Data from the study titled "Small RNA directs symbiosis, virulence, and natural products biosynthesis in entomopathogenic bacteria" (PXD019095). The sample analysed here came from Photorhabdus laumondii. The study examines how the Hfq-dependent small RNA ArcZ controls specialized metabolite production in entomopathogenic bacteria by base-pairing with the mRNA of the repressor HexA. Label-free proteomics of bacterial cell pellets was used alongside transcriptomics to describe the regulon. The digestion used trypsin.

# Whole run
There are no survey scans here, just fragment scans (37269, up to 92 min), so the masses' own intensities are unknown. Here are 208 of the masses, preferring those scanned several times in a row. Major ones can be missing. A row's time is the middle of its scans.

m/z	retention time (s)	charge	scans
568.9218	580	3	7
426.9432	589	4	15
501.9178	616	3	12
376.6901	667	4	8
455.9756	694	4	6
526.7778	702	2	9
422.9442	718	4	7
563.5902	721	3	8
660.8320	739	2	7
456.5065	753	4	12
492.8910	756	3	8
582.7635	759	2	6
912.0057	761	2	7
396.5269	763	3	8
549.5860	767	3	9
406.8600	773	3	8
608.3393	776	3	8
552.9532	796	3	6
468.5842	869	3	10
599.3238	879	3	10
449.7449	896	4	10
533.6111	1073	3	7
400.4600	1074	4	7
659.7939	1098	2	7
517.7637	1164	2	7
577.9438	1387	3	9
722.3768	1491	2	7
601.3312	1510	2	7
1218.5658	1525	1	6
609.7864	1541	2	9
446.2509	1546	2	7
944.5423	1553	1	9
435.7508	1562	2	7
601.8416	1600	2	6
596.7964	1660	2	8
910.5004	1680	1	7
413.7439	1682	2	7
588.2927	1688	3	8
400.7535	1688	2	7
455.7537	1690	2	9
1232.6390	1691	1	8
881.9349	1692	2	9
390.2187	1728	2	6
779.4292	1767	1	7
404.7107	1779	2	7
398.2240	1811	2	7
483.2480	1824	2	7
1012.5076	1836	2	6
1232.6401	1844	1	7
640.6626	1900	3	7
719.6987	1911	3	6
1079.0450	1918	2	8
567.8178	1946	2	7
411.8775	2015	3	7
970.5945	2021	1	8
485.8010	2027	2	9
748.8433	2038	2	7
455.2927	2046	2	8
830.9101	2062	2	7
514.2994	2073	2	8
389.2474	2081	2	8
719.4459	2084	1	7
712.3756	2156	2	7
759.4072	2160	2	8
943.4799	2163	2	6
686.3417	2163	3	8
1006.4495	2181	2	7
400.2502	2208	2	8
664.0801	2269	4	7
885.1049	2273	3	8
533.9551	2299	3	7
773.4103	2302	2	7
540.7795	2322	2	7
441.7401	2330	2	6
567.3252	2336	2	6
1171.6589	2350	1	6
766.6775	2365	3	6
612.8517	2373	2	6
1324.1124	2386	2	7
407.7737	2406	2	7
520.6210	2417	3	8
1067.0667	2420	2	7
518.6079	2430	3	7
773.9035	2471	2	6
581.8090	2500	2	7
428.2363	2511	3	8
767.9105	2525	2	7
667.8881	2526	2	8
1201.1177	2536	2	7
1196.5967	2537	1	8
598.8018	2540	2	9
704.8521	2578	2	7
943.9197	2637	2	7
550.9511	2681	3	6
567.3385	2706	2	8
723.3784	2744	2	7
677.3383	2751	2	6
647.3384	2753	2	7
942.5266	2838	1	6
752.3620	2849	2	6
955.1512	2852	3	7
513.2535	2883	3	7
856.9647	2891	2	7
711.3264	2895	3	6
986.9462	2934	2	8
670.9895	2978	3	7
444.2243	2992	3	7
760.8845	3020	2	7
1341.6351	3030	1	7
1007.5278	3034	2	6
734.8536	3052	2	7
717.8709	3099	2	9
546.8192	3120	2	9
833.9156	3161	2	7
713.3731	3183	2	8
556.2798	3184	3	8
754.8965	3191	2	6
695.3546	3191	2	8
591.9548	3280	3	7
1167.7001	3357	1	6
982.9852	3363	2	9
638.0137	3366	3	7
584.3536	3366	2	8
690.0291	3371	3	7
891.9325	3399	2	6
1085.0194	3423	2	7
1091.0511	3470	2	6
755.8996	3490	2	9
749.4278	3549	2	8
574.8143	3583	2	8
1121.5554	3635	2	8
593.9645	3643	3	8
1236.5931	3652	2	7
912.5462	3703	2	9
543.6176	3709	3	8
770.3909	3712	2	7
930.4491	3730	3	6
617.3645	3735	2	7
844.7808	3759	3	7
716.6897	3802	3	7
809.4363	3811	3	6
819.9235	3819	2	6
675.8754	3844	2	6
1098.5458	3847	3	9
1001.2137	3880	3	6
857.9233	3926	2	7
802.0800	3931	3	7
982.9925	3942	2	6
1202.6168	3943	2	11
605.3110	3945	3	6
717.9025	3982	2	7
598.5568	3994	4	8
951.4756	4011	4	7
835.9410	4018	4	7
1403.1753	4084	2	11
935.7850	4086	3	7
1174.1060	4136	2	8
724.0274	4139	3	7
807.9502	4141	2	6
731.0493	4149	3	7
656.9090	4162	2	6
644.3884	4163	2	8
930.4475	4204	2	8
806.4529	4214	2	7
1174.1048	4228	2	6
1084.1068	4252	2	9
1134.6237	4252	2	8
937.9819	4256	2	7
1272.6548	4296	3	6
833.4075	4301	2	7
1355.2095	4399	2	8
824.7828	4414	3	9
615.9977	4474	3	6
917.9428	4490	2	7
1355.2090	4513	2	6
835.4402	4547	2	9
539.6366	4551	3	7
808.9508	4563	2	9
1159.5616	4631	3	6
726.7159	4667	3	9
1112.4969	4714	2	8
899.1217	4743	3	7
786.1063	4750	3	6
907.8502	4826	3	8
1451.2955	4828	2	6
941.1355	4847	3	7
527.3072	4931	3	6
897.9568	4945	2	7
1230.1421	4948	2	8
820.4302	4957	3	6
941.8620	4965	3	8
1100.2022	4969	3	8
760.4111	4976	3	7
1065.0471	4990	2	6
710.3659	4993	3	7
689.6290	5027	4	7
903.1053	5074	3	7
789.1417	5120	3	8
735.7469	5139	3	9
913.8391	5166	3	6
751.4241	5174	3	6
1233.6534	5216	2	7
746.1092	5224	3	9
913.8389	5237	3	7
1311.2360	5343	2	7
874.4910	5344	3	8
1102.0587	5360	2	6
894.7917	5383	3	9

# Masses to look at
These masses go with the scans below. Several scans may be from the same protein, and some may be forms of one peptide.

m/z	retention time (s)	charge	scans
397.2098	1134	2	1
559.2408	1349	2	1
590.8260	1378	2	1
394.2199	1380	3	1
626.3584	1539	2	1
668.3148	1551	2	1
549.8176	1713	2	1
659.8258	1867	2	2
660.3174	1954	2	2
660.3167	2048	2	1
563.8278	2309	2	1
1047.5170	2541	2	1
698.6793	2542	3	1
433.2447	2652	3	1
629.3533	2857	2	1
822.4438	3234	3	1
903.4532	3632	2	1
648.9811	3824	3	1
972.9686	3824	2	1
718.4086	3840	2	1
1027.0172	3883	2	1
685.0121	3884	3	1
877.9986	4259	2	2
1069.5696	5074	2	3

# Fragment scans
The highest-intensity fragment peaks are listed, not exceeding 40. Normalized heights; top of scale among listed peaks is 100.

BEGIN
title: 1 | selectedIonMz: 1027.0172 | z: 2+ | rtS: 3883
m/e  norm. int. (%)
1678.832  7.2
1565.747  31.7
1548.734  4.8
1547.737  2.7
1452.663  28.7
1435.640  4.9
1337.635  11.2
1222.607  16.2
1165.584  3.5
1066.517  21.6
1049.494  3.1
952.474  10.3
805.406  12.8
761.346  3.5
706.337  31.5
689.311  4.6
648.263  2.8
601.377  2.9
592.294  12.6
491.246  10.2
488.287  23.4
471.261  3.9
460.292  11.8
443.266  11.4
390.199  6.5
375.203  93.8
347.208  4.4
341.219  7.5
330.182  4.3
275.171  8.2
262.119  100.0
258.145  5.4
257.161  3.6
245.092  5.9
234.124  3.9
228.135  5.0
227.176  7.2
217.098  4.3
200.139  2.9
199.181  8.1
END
Potential peptides:
1. FNLIIDDGVNFVNTTDQK | almost certain, 99%
Fragment matches: {"int LI-28": 199.181, "int NL-28": 200.139, "int LI": 227.176, "int NL": 228.135, "a2": 234.124, "b2-17": 245.092, "y2-18": 257.161, "y2-17": 258.145, "b2": 262.119, "y2": 275.171, "int NLI": 341.219, "a3": 347.208, "b3": 375.203, "y3": 390.199, "a4": 460.292, "b4-17": 471.261, "b4": 488.287, "y4": 491.246, "y5": 592.294, "b5": 601.377, "y6-17": 689.311, "y6": 706.337, "y7": 805.406, "y8": 952.474, "y9-17": 1049.494, "y9": 1066.517, "y10": 1165.584, "y11": 1222.607, "y12": 1337.635, "y13-17": 1435.640, "y13": 1452.663, "y14-18": 1547.737, "y14-18 M+1": 1548.734, "y14": 1565.747, "y15": 1678.832}

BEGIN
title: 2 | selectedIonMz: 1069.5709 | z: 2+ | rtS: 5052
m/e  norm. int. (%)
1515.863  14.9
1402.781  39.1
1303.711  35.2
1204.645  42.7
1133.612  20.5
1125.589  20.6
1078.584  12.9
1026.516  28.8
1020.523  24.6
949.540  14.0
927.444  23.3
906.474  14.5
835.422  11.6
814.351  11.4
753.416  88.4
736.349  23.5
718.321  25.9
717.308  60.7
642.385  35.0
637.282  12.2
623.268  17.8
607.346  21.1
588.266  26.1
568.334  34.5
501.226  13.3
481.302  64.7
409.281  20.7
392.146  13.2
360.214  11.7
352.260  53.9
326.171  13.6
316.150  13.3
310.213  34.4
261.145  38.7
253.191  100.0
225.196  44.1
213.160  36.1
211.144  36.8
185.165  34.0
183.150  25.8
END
Potential peptides:
1. VSDTGYIVVALNDTTEVTIK | highly likely, 90%
Fragment matches: {"b6": 623.268, "b7": 736.349, "b8": 835.422, "y8": 906.474, "y9": 1020.523, "y10": 1133.612, "y11": 1204.645, "y12": 1303.711, "y13": 1402.781, "y14": 1515.863}

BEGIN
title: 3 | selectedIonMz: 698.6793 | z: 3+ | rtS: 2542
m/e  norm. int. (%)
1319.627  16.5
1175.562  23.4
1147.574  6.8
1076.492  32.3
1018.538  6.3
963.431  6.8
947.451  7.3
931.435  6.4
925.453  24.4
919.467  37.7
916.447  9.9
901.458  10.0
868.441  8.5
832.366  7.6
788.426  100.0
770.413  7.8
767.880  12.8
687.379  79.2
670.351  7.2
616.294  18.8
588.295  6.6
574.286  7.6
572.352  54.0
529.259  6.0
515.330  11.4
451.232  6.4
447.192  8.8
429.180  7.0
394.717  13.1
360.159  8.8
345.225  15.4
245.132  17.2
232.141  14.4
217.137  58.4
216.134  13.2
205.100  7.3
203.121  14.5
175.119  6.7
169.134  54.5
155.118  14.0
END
Potential peptides:
1. LMDSISKGDEVMTN(+0.98)GGLIGR | almost certain, 99%
Fragment matches: {"y1": 175.119, "int SK": 216.134, "a2": 217.137, "y2": 232.141, "b2": 245.132, "y3": 345.225, "b3": 360.159, "y8^2": 394.717, "b4-18": 429.180, "b4": 447.192, "y9-18^2": 451.232, "y5": 515.330, "y6": 572.352, "y7-17": 670.351, "y7": 687.379, "y15^2": 767.880, "y8-18": 770.413, "y8": 788.426, "y9-18": 901.458, "y18-18^2": 916.447, "y9": 919.467, "y18^2": 925.453, "b9": 947.451, "y10": 1018.538, "b10": 1076.492, "y11": 1147.574, "b11": 1175.562, "y13": 1319.627}

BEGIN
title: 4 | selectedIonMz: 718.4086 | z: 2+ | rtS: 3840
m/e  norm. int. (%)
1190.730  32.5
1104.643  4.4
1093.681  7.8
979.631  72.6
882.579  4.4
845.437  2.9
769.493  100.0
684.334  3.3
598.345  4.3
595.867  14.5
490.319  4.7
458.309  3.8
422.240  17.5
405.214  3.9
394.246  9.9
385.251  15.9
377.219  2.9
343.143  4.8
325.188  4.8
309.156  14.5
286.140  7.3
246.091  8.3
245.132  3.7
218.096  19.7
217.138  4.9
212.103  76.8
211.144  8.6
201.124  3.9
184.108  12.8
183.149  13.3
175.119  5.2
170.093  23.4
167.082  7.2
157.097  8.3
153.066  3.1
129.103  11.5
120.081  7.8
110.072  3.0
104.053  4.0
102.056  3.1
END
Potential peptides:
1. NMPNPIPTIILGR | almost certain, 99%
Fragment matches: {"imm M": 104.053, "y1": 175.119, "int PI-28": 183.149, "int PN-28": 184.108, "int PI": 211.144, "int PN": 212.103, "a2": 218.096, "b2": 246.091, "int PNP": 309.156, "int NPI": 325.188, "b3": 343.143, "y7^2": 385.251, "int PNPI": 422.240, "y4": 458.309, "y9^2": 490.319, "y11^2": 595.867, "y7": 769.493, "y8": 882.579, "y9": 979.631, "y10": 1093.681, "y11": 1190.730}

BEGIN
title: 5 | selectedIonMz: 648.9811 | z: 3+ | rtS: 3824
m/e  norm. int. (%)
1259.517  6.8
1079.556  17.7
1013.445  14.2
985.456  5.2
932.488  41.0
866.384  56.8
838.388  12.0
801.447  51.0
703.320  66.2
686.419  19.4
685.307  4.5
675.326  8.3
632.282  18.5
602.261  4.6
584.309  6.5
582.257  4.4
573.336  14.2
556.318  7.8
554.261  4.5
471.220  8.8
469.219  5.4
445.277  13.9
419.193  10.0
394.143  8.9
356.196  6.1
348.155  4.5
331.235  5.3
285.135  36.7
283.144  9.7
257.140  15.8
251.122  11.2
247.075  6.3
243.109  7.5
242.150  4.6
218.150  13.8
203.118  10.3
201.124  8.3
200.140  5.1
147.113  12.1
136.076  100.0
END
Potential peptides:
1. HFPSYAYFMDLQNIAK | almost certain, 99%
Fragment matches: {"imm Y": 136.076, "y1": 147.113, "y2-18": 200.140, "y2-17": 201.124, "y2": 218.150, "int LQ": 242.150, "int QN": 243.109, "int MD": 247.075, "a2": 257.140, "b2": 285.135, "y3": 331.235, "int PSY": 348.155, "int LQN": 356.196, "int FMD": 394.143, "int PSYA": 419.193, "y4": 445.277, "b4": 469.219, "int DLQN": 471.220, "y5": 573.336, "int PSYAY": 582.257, "b5": 632.282, "a6": 675.326, "b6-18": 685.307, "y6": 686.419, "b6": 703.320, "y7": 801.447, "a7": 838.388, "b7": 866.384, "y8": 932.488, "a8": 985.456, "b8": 1013.445, "y9": 1079.556, "b10": 1259.517}

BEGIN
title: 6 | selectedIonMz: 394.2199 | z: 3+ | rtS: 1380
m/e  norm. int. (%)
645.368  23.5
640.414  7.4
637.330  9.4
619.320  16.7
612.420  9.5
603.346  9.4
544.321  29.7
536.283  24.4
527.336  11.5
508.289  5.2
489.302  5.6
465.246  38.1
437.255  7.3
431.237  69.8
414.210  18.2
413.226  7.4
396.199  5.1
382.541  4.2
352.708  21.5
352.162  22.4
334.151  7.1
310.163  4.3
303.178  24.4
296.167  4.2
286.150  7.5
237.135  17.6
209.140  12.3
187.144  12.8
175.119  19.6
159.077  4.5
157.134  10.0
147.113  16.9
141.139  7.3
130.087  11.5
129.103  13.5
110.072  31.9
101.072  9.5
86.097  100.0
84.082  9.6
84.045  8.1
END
Potential peptides:
1. HVDLATLQQR | almost certain, 99%
Fragment matches: {"imm Q-17": 84.045, "imm L/I": 86.097, "imm Q": 101.072, "imm H": 110.072, "y1": 175.119, "a2": 209.140, "b2": 237.135, "y2-17": 286.150, "y2": 303.178, "b6-18^2": 310.163, "b3-18": 334.151, "b3": 352.162, "y3-18": 413.226, "y3-17": 414.210, "y3": 431.237, "a4": 437.255, "b4": 465.246, "a5": 508.289, "b5": 536.283, "y4": 544.321, "b6-18": 619.320, "b6": 637.330, "y5": 645.368}

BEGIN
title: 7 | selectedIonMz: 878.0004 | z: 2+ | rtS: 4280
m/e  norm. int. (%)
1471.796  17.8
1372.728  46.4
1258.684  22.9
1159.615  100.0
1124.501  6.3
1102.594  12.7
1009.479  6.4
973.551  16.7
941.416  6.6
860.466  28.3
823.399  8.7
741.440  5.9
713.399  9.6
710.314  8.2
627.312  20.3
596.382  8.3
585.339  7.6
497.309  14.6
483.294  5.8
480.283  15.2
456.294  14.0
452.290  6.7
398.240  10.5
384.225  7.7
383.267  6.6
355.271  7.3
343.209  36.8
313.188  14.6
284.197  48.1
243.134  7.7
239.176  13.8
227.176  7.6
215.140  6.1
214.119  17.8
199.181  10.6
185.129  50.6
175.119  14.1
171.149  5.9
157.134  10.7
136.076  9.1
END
Potential peptides: unknown

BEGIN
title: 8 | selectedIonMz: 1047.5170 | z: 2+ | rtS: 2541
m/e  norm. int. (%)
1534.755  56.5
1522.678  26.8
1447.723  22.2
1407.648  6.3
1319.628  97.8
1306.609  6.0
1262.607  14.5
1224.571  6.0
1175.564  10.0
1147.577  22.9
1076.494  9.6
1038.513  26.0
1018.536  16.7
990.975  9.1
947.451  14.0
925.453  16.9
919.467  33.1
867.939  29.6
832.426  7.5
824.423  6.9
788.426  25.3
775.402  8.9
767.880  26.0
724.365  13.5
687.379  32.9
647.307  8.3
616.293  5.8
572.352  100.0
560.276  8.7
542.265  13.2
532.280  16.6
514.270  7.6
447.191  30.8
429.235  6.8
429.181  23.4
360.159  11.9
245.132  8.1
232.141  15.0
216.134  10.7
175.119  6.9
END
The same neutral mass as scan 3, at another charge and at about the same time. The peaks in common include that scan's y7, y8, y9, y10, y11, y13, y15^2 and y18^2.
Potential peptides:
1. LMDSISKGDEVMTN(+0.98)GGLIGR | almost certain, 99%
Fragment matches: {"y1": 175.119, "int SK": 216.134, "y2": 232.141, "b2": 245.132, "b3": 360.159, "b4-18": 429.181, "b4": 447.191, "a5": 532.280, "b5-18": 542.265, "b5": 560.276, "y6": 572.352, "b6": 647.307, "y7": 687.379, "y14^2": 724.365, "y15^2": 767.880, "b7": 775.402, "y8": 788.426, "y16^2": 824.423, "b8": 832.426, "y17^2": 867.939, "y9": 919.467, "y18^2": 925.453, "b9": 947.451, "y19^2": 990.975, "y10": 1018.536, "p-18^2": 1038.513, "b10": 1076.494, "y11": 1147.577, "b11": 1175.564, "y12": 1262.607, "b12": 1306.609, "y13": 1319.628, "b13": 1407.648, "y14": 1447.723, "b14": 1522.678, "y15": 1534.755}

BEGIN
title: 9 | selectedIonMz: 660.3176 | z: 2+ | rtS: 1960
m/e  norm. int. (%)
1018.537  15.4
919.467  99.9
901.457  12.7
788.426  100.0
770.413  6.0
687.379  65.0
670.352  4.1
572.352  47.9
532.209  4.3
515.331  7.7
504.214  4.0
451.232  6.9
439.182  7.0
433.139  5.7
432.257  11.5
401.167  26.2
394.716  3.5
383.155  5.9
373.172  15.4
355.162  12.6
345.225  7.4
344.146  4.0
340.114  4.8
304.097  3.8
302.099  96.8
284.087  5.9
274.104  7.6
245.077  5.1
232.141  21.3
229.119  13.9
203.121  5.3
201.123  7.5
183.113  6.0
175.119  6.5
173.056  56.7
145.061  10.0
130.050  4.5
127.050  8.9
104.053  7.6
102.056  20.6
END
Potential peptides:
1. GDEVMTN(+0.98)GGLIGR | about even, 40%
Fragment matches: {"imm E": 102.056, "imm M": 104.053, "a2": 145.061, "b2": 173.056, "y1": 175.119, "int EV-28": 201.123, "int EV": 229.119, "y2": 232.141, "int DE": 245.077, "a3": 274.104, "b3-18": 284.087, "b3": 302.099, "int DEV": 344.146, "y3": 345.225, "a4": 373.172, "b4-18": 383.155, "y8^2": 394.716, "b4": 401.167, "y9-18^2": 451.232, "a5": 504.214, "y5": 515.331, "b5": 532.209, "y6": 572.352, "y7-17": 670.352, "y7": 687.379, "y8-18": 770.413, "y8": 788.426, "y9-18": 901.457, "y9": 919.467, "y10": 1018.537}

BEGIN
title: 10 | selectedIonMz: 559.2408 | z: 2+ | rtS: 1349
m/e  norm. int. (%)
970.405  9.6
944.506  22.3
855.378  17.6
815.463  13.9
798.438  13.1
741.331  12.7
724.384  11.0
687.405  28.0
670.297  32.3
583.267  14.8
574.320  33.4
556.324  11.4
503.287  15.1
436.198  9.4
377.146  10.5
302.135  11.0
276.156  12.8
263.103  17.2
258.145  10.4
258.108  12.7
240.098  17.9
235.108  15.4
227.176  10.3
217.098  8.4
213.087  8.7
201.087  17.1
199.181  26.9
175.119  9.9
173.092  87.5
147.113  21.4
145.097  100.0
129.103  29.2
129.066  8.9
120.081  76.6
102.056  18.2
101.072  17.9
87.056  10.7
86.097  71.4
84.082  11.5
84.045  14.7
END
Potential peptides:
1. FDNASFTC(+57.02)R | almost certain, 99%
Fragment matches: {"imm N": 87.056, "imm F": 120.081, "y1": 175.119, "a2": 235.108, "b2": 263.103, "b3": 377.146, "y3": 436.198, "y4": 583.267, "y5": 670.297, "y6": 741.331, "y7": 855.378, "y8": 970.405}
Likely also present: TAEQLANIEK [z=2] - y1 147.113, b2 173.092, y2 276.156, b3 302.135, y4 503.287, y5 574.320, y6 687.405, y7 815.463, y8 944.506

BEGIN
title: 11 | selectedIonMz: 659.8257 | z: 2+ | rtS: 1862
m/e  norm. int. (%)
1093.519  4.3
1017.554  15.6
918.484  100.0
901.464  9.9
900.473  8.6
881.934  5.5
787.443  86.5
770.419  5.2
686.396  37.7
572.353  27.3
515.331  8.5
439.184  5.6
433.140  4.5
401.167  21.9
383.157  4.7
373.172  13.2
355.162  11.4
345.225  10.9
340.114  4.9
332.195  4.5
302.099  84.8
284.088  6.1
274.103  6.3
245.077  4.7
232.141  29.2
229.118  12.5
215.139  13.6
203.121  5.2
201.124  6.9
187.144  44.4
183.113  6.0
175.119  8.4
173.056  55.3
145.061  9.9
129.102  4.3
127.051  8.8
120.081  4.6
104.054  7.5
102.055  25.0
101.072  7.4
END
Compared with scan 3, the neutral mass is about 775.38 Da lighter. The peaks in common include scan 3's y1, y2, y3, y5 and y6.
Potential peptides:
1. GDEVMTNGGLIGR | almost certain, 99%
Fragment matches: {"imm E": 102.055, "imm M": 104.054, "a2": 145.061, "b2": 173.056, "y1": 175.119, "int EV-28": 201.124, "int EV": 229.118, "y2": 232.141, "int DE": 245.077, "a3": 274.103, "b3-18": 284.088, "b3": 302.099, "y3": 345.225, "a4": 373.172, "b4-18": 383.157, "b4": 401.167, "y5": 515.331, "y6": 572.353, "y7": 686.396, "y8-17": 770.419, "y8": 787.443, "y9-18": 900.473, "y9-17": 901.464, "y9": 918.484, "y10": 1017.554}

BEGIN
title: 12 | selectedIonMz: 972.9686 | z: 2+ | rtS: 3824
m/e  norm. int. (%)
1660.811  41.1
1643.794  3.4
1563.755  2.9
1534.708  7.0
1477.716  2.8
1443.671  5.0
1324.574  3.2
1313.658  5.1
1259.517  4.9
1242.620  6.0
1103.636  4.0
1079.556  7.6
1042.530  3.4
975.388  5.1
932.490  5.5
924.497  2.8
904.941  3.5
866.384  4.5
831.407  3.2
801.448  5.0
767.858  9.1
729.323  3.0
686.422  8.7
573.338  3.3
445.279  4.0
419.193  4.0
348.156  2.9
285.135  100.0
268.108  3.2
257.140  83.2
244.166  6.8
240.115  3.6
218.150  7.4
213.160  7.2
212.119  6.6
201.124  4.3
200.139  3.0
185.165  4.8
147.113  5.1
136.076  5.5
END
Same neutral mass as scan 5, at another charge and at about the same time. The peaks in common include that scan's y1, y2, y4, y5, y6, y7, y8 and y9.
Potential peptides:
1. HFPSYAYFMDLQNIAK | almost certain, 99%
Fragment matches: {"imm Y": 136.076, "y1": 147.113, "y2-18": 200.139, "y2-17": 201.124, "y2": 218.150, "a2": 257.140, "b2": 285.135, "int PSY": 348.156, "int PSYA": 419.193, "y4": 445.279, "y5": 573.338, "y6": 686.422, "int PSYAYF": 729.323, "y7": 801.448, "b7": 866.384, "y8": 932.490, "y9": 1079.556, "y10": 1242.620, "b10": 1259.517, "y11": 1313.658, "y13": 1563.755, "y14-17": 1643.794, "y14": 1660.811}

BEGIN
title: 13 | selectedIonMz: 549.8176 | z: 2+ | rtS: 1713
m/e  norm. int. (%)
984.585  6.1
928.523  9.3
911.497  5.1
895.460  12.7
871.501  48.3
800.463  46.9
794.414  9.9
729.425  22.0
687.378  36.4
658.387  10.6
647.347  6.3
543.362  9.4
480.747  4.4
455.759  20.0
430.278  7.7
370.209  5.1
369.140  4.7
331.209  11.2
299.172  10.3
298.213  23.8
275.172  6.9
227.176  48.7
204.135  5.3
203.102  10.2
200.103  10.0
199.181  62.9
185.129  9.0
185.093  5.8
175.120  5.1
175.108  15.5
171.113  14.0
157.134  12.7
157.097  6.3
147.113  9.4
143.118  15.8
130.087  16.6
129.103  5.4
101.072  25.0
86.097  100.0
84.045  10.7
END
Potential peptides:
1. VAQAADLVGVR | almost certain, 99%
Fragment matches: {"imm Q-17": 84.045, "imm L/I": 86.097, "imm Q": 101.072, "int VG-28": 129.103, "a2": 143.118, "int VG": 157.097, "b2": 171.113, "y1": 175.120, "int AQ": 200.103, "b3": 299.172, "y3": 331.209, "b4": 370.209, "y4": 430.278, "y9-18^2": 455.759, "y5": 543.362, "y6": 658.387, "y7": 729.425, "y8": 800.463, "y9-17": 911.497, "y9": 928.523}

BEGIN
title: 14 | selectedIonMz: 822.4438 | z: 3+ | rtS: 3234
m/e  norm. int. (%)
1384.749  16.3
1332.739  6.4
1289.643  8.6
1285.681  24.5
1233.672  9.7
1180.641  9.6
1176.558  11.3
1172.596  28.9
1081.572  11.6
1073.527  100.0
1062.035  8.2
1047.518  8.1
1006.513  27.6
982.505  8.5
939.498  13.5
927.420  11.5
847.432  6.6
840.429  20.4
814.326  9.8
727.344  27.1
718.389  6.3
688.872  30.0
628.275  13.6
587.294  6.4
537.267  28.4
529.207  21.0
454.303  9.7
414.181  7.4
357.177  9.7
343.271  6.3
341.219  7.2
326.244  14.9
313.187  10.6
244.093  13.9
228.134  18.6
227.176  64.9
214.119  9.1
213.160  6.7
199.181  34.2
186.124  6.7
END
Potential peptides:
1. ILVQPGVC(+57.02)DVVIVPEEHSAYIK | highly likely, 90%
Fragment matches: {"a2": 199.181, "int LV": 213.160, "b2": 227.176, "int VQ": 228.134, "b3": 326.244, "int LVQ": 341.219, "int PGVC(+57.02)": 414.181, "b4": 454.303, "int PGVC(+57.02)D": 529.207, "y9^2": 537.267, "int PGVC(+57.02)DV": 628.275, "y6": 718.389, "y7": 847.432, "b9": 982.505, "y18^2": 1006.513, "y19-17^2": 1062.035, "y9": 1073.527, "b10": 1081.572, "y10": 1172.596, "b11": 1180.641, "y11": 1285.681, "y12": 1384.749}
Likely also present: DQLLENLQEGMEVK [z=2] - b2 244.093, b3 357.177, y9 1047.518, y10 1176.558, y11 1289.643

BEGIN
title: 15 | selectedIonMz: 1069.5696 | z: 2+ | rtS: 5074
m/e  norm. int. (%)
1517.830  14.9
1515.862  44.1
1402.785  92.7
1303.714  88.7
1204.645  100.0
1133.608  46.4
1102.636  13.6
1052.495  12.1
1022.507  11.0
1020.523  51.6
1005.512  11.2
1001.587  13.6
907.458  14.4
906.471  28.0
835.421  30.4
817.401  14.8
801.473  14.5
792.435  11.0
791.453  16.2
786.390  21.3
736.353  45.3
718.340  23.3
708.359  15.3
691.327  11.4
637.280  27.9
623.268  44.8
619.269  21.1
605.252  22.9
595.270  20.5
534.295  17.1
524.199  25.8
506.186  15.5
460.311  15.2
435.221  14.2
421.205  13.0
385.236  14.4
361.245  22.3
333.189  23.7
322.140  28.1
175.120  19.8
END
Same precursor as scan 2 and at about the same time. Shared peaks include scan 2's b7, b8, y9, y10, y11, y12, y13 and y14.
Potential peptides:
1. VSDTGYIVVALNDTTEVTIK | almost certain, 99%
Fragment matches: {"int TGY": 322.140, "y3": 361.245, "int TGYI": 435.221, "y4": 460.311, "a6": 595.270, "b6-18": 605.252, "b6": 623.268, "a7": 708.359, "b7-18": 718.340, "b7": 736.353, "y7": 791.453, "b8": 835.421, "y9": 1020.523, "y10": 1133.608, "y11": 1204.645, "y12": 1303.714, "y13": 1402.785, "y14": 1515.862}

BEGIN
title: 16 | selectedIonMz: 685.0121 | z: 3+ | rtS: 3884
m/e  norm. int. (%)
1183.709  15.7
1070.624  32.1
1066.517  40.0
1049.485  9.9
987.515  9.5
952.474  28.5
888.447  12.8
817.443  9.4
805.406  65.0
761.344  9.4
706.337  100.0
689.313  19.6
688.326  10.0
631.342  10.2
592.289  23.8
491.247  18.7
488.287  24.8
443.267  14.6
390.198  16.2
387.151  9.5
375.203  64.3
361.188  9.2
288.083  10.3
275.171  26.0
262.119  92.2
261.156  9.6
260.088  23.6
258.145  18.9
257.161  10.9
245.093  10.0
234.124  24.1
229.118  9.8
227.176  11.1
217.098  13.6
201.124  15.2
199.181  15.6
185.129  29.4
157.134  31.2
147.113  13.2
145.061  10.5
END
Same neutral mass as scan 1, at another charge and at about the same time. Shared peaks include that scan's y2, y3, y4, y5, y6, y7, y8 and y9.
Potential peptides:
1. FNLIIDDGVNFVNTTDQK | almost certain, 99%
Fragment matches: {"y1": 147.113, "int LI-28": 199.181, "int ID-28": 201.124, "int LI": 227.176, "int ID": 229.118, "a2": 234.124, "b2-17": 245.093, "y2-18": 257.161, "y2-17": 258.145, "b2": 262.119, "y2": 275.171, "int DDG": 288.083, "int VNF": 361.188, "b3": 375.203, "int DDGV": 387.151, "y3": 390.198, "b4": 488.287, "y4": 491.247, "y5": 592.289, "y6-18": 688.326, "y6-17": 689.313, "y6": 706.337, "y7": 805.406, "b8": 888.447, "y8": 952.474, "b9": 987.515, "y9-17": 1049.485, "y9": 1066.517}

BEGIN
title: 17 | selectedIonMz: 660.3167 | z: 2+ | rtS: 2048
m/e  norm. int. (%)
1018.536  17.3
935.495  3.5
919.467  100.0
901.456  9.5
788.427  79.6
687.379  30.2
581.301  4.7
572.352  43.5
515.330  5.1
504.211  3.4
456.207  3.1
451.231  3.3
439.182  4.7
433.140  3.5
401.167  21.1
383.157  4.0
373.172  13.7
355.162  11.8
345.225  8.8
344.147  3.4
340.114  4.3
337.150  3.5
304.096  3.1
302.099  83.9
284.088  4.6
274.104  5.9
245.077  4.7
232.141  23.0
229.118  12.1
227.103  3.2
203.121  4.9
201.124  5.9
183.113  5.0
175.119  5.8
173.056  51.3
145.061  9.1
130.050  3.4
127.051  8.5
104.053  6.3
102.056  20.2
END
Relative to scan 11, the neutral mass is about 0.98 Da heavier. The peaks in common include that scan's b2, b3, b4, y1, y2, y3, y5 and y6. Shifted by that mass: that scan's y7 to 687.379, y8 to 788.427, y9 to 919.467, y10 to 1018.536.
Potential peptides:
1. GDEVMTN(+0.98)GGLIGR | almost certain, 99%
Fragment matches: {"imm E": 102.056, "imm M": 104.053, "a2": 145.061, "b2": 173.056, "y1": 175.119, "int EV-28": 201.124, "int EV": 229.118, "y2": 232.141, "int DE": 245.077, "a3": 274.104, "b3-18": 284.088, "b3": 302.099, "int DEV": 344.147, "y3": 345.225, "a4": 373.172, "b4-18": 383.157, "b4": 401.167, "y9-18^2": 451.231, "y5": 515.330, "y6": 572.352, "y7": 687.379, "y8": 788.427, "y9-18": 901.456, "y9": 919.467, "y10": 1018.536}

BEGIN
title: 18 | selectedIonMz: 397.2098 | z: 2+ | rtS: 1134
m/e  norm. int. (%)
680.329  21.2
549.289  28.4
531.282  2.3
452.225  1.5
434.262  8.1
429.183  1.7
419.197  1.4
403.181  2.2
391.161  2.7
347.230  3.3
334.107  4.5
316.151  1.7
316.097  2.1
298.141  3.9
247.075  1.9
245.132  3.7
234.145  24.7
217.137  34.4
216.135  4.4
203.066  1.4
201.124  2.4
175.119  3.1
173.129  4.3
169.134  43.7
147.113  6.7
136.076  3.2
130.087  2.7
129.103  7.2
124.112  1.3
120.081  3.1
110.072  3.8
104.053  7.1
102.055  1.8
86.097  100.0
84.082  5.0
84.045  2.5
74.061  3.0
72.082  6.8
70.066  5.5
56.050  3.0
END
Relative to scan 8, this peptide measures about 1300.61 Da lighter. Shared peaks include that scan's b2. Shifted by that mass: scan 8's y14 to 147.113 (y1 here), y15 to 234.145 (y2 here).
Potential peptides:
1. LMDSISK | almost certain, 99%
Fragment matches: {"imm K-17": 84.082, "imm L/I": 86.097, "imm M": 104.053, "y1-18": 129.103, "y1-17": 130.087, "y1": 147.113, "int SI-28": 173.129, "int SI": 201.124, "int DS": 203.066, "y2-18": 216.135, "a2": 217.137, "y2": 234.145, "b2": 245.132, "int MD": 247.075, "int DSI-18": 298.141, "int MDS-18": 316.097, "int DSI": 316.151, "int MDS": 334.107, "y3": 347.230, "int DSIS": 403.181, "b4-18": 429.183, "y4": 434.262, "y5-18": 531.282, "y5": 549.289, "y6": 680.329}

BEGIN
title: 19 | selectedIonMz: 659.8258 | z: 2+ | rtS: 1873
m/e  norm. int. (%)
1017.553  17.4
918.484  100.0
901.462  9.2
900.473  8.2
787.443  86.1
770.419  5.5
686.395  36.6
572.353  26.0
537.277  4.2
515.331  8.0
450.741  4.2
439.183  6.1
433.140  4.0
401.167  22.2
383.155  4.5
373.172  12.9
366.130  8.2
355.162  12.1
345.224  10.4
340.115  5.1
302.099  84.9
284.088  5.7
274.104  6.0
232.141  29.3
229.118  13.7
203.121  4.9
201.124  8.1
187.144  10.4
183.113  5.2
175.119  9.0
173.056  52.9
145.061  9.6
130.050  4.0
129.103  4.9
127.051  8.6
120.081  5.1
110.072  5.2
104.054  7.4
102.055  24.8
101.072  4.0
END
Same precursor as scan 11 and at about the same time. The peaks in common include that scan's y2, y3, y5, y6, y7, y8, y9 and y10.
Potential peptides:
1. GDEVMTNGGLIGR | almost certain, 99%
Fragment matches: {"imm E": 102.055, "imm M": 104.054, "a2": 145.061, "b2": 173.056, "y1": 175.119, "int EV-28": 201.124, "int EV": 229.118, "y2": 232.141, "a3": 274.104, "b3-18": 284.088, "b3": 302.099, "y3": 345.224, "a4": 373.172, "b4-18": 383.155, "b4": 401.167, "y9-18^2": 450.741, "y5": 515.331, "y6": 572.353, "y7": 686.395, "y8-17": 770.419, "y8": 787.443, "y9-18": 900.473, "y9-17": 901.462, "y9": 918.484, "y10": 1017.553}

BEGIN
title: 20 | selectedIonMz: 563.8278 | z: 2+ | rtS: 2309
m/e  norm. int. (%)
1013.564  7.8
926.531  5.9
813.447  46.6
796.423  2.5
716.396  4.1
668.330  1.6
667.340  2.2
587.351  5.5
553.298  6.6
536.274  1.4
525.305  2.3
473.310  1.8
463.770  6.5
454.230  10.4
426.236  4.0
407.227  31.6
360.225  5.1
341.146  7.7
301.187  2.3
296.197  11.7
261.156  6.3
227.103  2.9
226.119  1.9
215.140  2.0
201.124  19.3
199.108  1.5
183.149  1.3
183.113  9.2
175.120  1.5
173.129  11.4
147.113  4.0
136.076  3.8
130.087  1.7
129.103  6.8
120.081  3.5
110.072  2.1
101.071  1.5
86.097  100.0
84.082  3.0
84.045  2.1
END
Potential peptides:
1. ISLPENIVNK | almost certain, 99%
Fragment matches: {"imm E-18": 84.045, "imm K-17": 84.082, "imm L/I": 86.097, "y1-18": 129.103, "y1-17": 130.087, "y1": 147.113, "a2": 173.129, "b2-18": 183.113, "int PE-28": 199.108, "b2": 201.124, "int PE": 227.103, "y2": 261.156, "b3-18": 296.197, "int PEN": 341.146, "y3": 360.225, "y7^2": 407.227, "int LPEN": 454.230, "y8^2": 463.770, "y4": 473.310, "int PENIV": 553.298, "y5": 587.351, "int PENIVN": 667.340, "y6": 716.396, "y7-17": 796.423, "y7": 813.447, "y8": 926.531, "y9": 1013.564}

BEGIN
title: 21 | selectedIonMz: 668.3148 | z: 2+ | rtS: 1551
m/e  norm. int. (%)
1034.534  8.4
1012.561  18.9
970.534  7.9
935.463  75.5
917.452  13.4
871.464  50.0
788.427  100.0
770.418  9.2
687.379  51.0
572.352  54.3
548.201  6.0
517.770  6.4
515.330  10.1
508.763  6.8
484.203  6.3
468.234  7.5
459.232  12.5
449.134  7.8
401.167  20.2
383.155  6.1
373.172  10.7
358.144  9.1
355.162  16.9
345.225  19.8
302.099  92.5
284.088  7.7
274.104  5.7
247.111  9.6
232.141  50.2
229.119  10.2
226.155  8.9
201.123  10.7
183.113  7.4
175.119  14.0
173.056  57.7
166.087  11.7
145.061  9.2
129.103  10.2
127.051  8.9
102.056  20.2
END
Relative to scan 17, this peptide measures about 16.00 Da heavier. Shared peaks include scan 17's b4, y1, y2, y3, y5, y6, y7 and y8. Moved by the same mass: that scan's y9 to 935.463, y10 to 1034.534.
Potential peptides:
1. GDEVM(+15.99)TN(+0.98)GGLIGR | almost certain, 99%
Fragment matches: {"imm E": 102.056, "a2": 145.061, "b2": 173.056, "y1": 175.119, "int EV-28": 201.123, "int EV": 229.119, "y2": 232.141, "int VM(+15.99)": 247.111, "a3": 274.104, "b3-18": 284.088, "b3": 302.099, "y3": 345.225, "a4": 373.172, "b4-18": 383.155, "b4": 401.167, "y9-18^2": 459.232, "y9^2": 468.234, "b5-64": 484.203, "y10-18^2": 508.763, "y5": 515.330, "y10^2": 517.770, "b5": 548.201, "y6": 572.352, "y7": 687.379, "y8-18": 770.418, "y8": 788.427, "y9-64": 871.464, "y9-18": 917.452, "y9": 935.463, "y10-64": 970.534, "y10": 1034.534}

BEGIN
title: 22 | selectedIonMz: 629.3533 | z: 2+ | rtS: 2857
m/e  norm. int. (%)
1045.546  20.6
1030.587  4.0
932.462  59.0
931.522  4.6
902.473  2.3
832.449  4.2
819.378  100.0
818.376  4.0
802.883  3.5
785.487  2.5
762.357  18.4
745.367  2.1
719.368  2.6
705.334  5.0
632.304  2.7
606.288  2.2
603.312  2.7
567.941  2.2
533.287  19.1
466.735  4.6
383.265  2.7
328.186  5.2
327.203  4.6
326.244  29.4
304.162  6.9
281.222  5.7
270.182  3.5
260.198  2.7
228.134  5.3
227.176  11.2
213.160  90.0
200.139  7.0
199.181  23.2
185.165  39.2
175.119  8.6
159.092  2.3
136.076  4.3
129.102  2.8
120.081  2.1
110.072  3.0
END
Potential peptides:
1. VLIIGGGDGGMLR | almost certain, 99%
Fragment matches: {"y1": 175.119, "a2": 185.165, "int LI-28": 199.181, "b2": 213.160, "int LI": 227.176, "int IGG": 228.134, "b3": 326.244, "y10^2": 466.735, "y5": 533.287, "y7": 705.334, "y8": 762.357, "y9": 819.378, "y10": 932.462, "y11": 1045.546}

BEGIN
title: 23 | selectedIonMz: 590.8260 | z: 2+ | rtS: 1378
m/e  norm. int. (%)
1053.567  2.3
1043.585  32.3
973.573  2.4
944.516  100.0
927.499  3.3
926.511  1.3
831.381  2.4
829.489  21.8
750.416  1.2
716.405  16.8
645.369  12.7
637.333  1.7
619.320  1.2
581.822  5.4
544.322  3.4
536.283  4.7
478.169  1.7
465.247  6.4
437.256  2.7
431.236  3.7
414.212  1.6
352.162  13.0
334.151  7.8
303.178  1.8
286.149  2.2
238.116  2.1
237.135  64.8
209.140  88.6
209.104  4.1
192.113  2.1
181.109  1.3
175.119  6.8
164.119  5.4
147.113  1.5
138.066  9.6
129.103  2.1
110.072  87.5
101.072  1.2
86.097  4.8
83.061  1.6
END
Same neutral mass as scan 6, in a different charge state and at about the same time. The peaks in common include scan 6's b4, b5, b6, y1, y2, y3, y4 and y5.
Potential peptides:
1. HVDLATLQQR | almost certain, 99%
Fragment matches: {"imm L/I": 86.097, "imm Q": 101.072, "imm H": 110.072, "y1": 175.119, "a2": 209.140, "b2": 237.135, "y2-17": 286.149, "y2": 303.178, "b3-18": 334.151, "b3": 352.162, "y3-17": 414.212, "y3": 431.236, "a4": 437.256, "b4": 465.247, "b5": 536.283, "y4": 544.322, "p-18^2": 581.822, "b6-18": 619.320, "b6": 637.333, "y5": 645.369, "y6": 716.405, "b7": 750.416, "y7": 829.489, "y8-18": 926.511, "y8-17": 927.499, "y8": 944.516, "y9": 1043.585}

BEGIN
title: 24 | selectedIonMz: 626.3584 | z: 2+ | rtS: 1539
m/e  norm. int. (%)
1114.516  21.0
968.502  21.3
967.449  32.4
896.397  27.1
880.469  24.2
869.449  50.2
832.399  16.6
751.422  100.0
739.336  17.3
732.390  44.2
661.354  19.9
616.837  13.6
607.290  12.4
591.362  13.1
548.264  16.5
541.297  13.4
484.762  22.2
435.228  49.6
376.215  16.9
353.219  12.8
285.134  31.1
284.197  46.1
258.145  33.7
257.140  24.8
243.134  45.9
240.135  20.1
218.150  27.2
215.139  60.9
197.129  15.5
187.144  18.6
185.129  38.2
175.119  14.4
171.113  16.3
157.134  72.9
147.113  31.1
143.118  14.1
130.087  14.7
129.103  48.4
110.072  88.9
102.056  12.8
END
Potential peptides:
1. GLIVHAISENAK | almost certain, 99%
Fragment matches: {"imm E": 102.056, "imm H": 110.072, "y1-18": 129.103, "y1-17": 130.087, "a2": 143.118, "y1": 147.113, "int AI-28": 157.134, "b2": 171.113, "int AI": 185.129, "y2": 218.150, "b3": 284.197, "y8^2": 435.228, "y9^2": 484.762, "y5": 548.264, "b6": 591.362, "y6": 661.354, "y7": 732.390, "y8": 869.449}

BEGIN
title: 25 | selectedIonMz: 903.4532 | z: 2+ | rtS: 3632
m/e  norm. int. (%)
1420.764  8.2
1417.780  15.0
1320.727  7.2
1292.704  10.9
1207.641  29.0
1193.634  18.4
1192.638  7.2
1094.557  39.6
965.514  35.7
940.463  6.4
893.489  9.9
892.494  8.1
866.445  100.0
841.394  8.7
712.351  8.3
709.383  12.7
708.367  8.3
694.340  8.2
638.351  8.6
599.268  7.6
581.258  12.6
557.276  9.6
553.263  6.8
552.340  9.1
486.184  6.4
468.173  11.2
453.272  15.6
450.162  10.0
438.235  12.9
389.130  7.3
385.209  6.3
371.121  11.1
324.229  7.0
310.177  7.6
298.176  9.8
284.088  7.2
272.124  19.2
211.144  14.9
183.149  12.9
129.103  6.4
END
Potential peptides:
1. EGDSPLLEVPMSIQYK | almost certain, 99%
Fragment matches: {"y1-18": 129.103, "int PL-28": 183.149, "int PL": 211.144, "b3-18": 284.088, "int SPL": 298.176, "y2": 310.177, "int PLL": 324.229, "b4-18": 371.121, "b4": 389.130, "y3": 438.235, "int PLLE": 453.272, "b5-18": 468.173, "b5": 486.184, "int PLLEV": 552.340, "int PMSIQ": 557.276, "b6-18": 581.258, "b6": 599.268, "y5": 638.351, "b7-18": 694.340, "b7": 712.351, "b8": 841.394, "y7": 866.445, "b9": 940.463, "y8": 965.514, "y9": 1094.557, "y10": 1207.641, "y11": 1320.727, "y12": 1417.780}
Likely also present: EAAIQVSNVAIFNAATGK [z=2] - b3 272.124, b4 385.209, y7 708.367, y9 892.494, y12 1192.638

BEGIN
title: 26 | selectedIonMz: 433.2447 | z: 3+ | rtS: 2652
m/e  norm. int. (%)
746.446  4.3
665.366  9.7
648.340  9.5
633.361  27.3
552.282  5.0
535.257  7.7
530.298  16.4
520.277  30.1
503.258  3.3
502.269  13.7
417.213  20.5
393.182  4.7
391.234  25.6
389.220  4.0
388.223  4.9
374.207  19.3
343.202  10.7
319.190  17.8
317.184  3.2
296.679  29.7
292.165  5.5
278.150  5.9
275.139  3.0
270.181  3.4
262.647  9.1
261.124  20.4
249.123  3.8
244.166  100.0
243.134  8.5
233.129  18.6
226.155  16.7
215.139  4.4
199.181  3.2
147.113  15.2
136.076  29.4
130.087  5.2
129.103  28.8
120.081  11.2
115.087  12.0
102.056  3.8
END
Potential peptides:
1. YKPYLIEFPK | almost certain, 99%
Fragment matches: {"imm E": 102.056, "imm F": 120.081, "y1-18": 129.103, "y1-17": 130.087, "imm Y": 136.076, "y1": 147.113, "int IE-28": 215.139, "y2-18": 226.155, "int PY-28": 233.129, "int IE": 243.134, "y2": 244.166, "int PY": 261.124, "b2-17": 275.139, "b2": 292.165, "y5^2": 317.184, "y3-17": 374.207, "b3": 389.220, "y3": 391.234, "y4-18": 502.269, "y4": 520.277, "b4-17": 535.257, "b4": 552.282, "y5": 633.361, "b5-17": 648.340, "b5": 665.366, "y6": 746.446}

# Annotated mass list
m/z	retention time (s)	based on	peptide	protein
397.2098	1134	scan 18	LMDSISK	yajC
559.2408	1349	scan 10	FDNASFTC(+57.02)R	speE
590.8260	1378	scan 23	HVDLATLQQR	speE
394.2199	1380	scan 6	HVDLATLQQR	speE
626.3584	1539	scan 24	GLIVHAISENAK	GNAT family N-acetyltransferase (A0A6L9JXS3)
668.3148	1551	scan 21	GDEVM(+15.99)TN(+0.98)GGLIGR	yajC
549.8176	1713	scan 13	VAQAADLVGVR	GNAT family N-acetyltransferase (A0A6L9JXS3)
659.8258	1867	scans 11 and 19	GDEVMTNGGLIGR	yajC
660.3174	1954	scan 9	GDEVMTN(+0.98)GGLIGR (only a guess)	yajC, if the peptide is right
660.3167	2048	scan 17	GDEVMTN(+0.98)GGLIGR	yajC
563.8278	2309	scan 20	ISLPENIVNK	MFS transporter (A0A6L9JNB4)
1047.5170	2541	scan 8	LMDSISKGDEVMTN(+0.98)GGLIGR	yajC
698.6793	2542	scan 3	LMDSISKGDEVMTN(+0.98)GGLIGR	yajC
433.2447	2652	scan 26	YKPYLIEFPK	Deacetylase (A0A6L9JRF8)
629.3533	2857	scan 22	VLIIGGGDGGMLR	speE
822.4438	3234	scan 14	ILVQPGVC(+57.02)DVVIVPEEHSAYIK	MFS transporter (A0A6L9JNB4)
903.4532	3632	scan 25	EGDSPLLEVPMSIQYK	Deacetylase (A0A6L9JRF8)
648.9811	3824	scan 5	HFPSYAYFMDLQNIAK	Deacetylase (A0A6L9JRF8)
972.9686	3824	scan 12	HFPSYAYFMDLQNIAK	Deacetylase (A0A6L9JRF8)
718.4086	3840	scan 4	NMPNPIPTIILGR	GNAT family N-acetyltransferase (A0A6L9JXS3)
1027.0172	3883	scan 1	FNLIIDDGVNFVNTTDQK	speE
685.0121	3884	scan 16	FNLIIDDGVNFVNTTDQK	speE
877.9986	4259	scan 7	no label	-
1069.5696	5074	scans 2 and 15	VSDTGYIVVALNDTTEVTIK	yajC

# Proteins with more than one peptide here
- Scans 1, 6, 10, 16, 22 and 23: 4 peptides of Polyamine aminopropyltransferase (speE, Q7N892). These scans cover residues 81-93, 134-151 and 244-262 of its 289 residues.
- Scans 2, 3, 8, 11, 15, 17, 18, 19 and 21: 4 peptides of Sec translocon accessory complex subunit YajC (yajC, A0A6L9JMH1). These scans cover residues 51-70 and 74-93 of its 109 residues. Scan 9 may belong here too.
- Scans 4, 13 and 24: 3 peptides of GNAT family N-acetyltransferase (GPY51_23065, A0A6L9JXS3). These scans cover residues 75-87 and 111-133 of its 166 residues.
- Scans 5, 12, 25 and 26: 3 peptides of Deacetylase (GPY51_15930, A0A6L9JRF8). These scans cover residues 97-106 and 180-211 of its 319 residues.
- Scans 14 and 20: 2 peptides of MFS transporter (GPY51_11015, A0A6L9JNB4). These scans cover residues 399-408 and 415-436 of its 457 residues.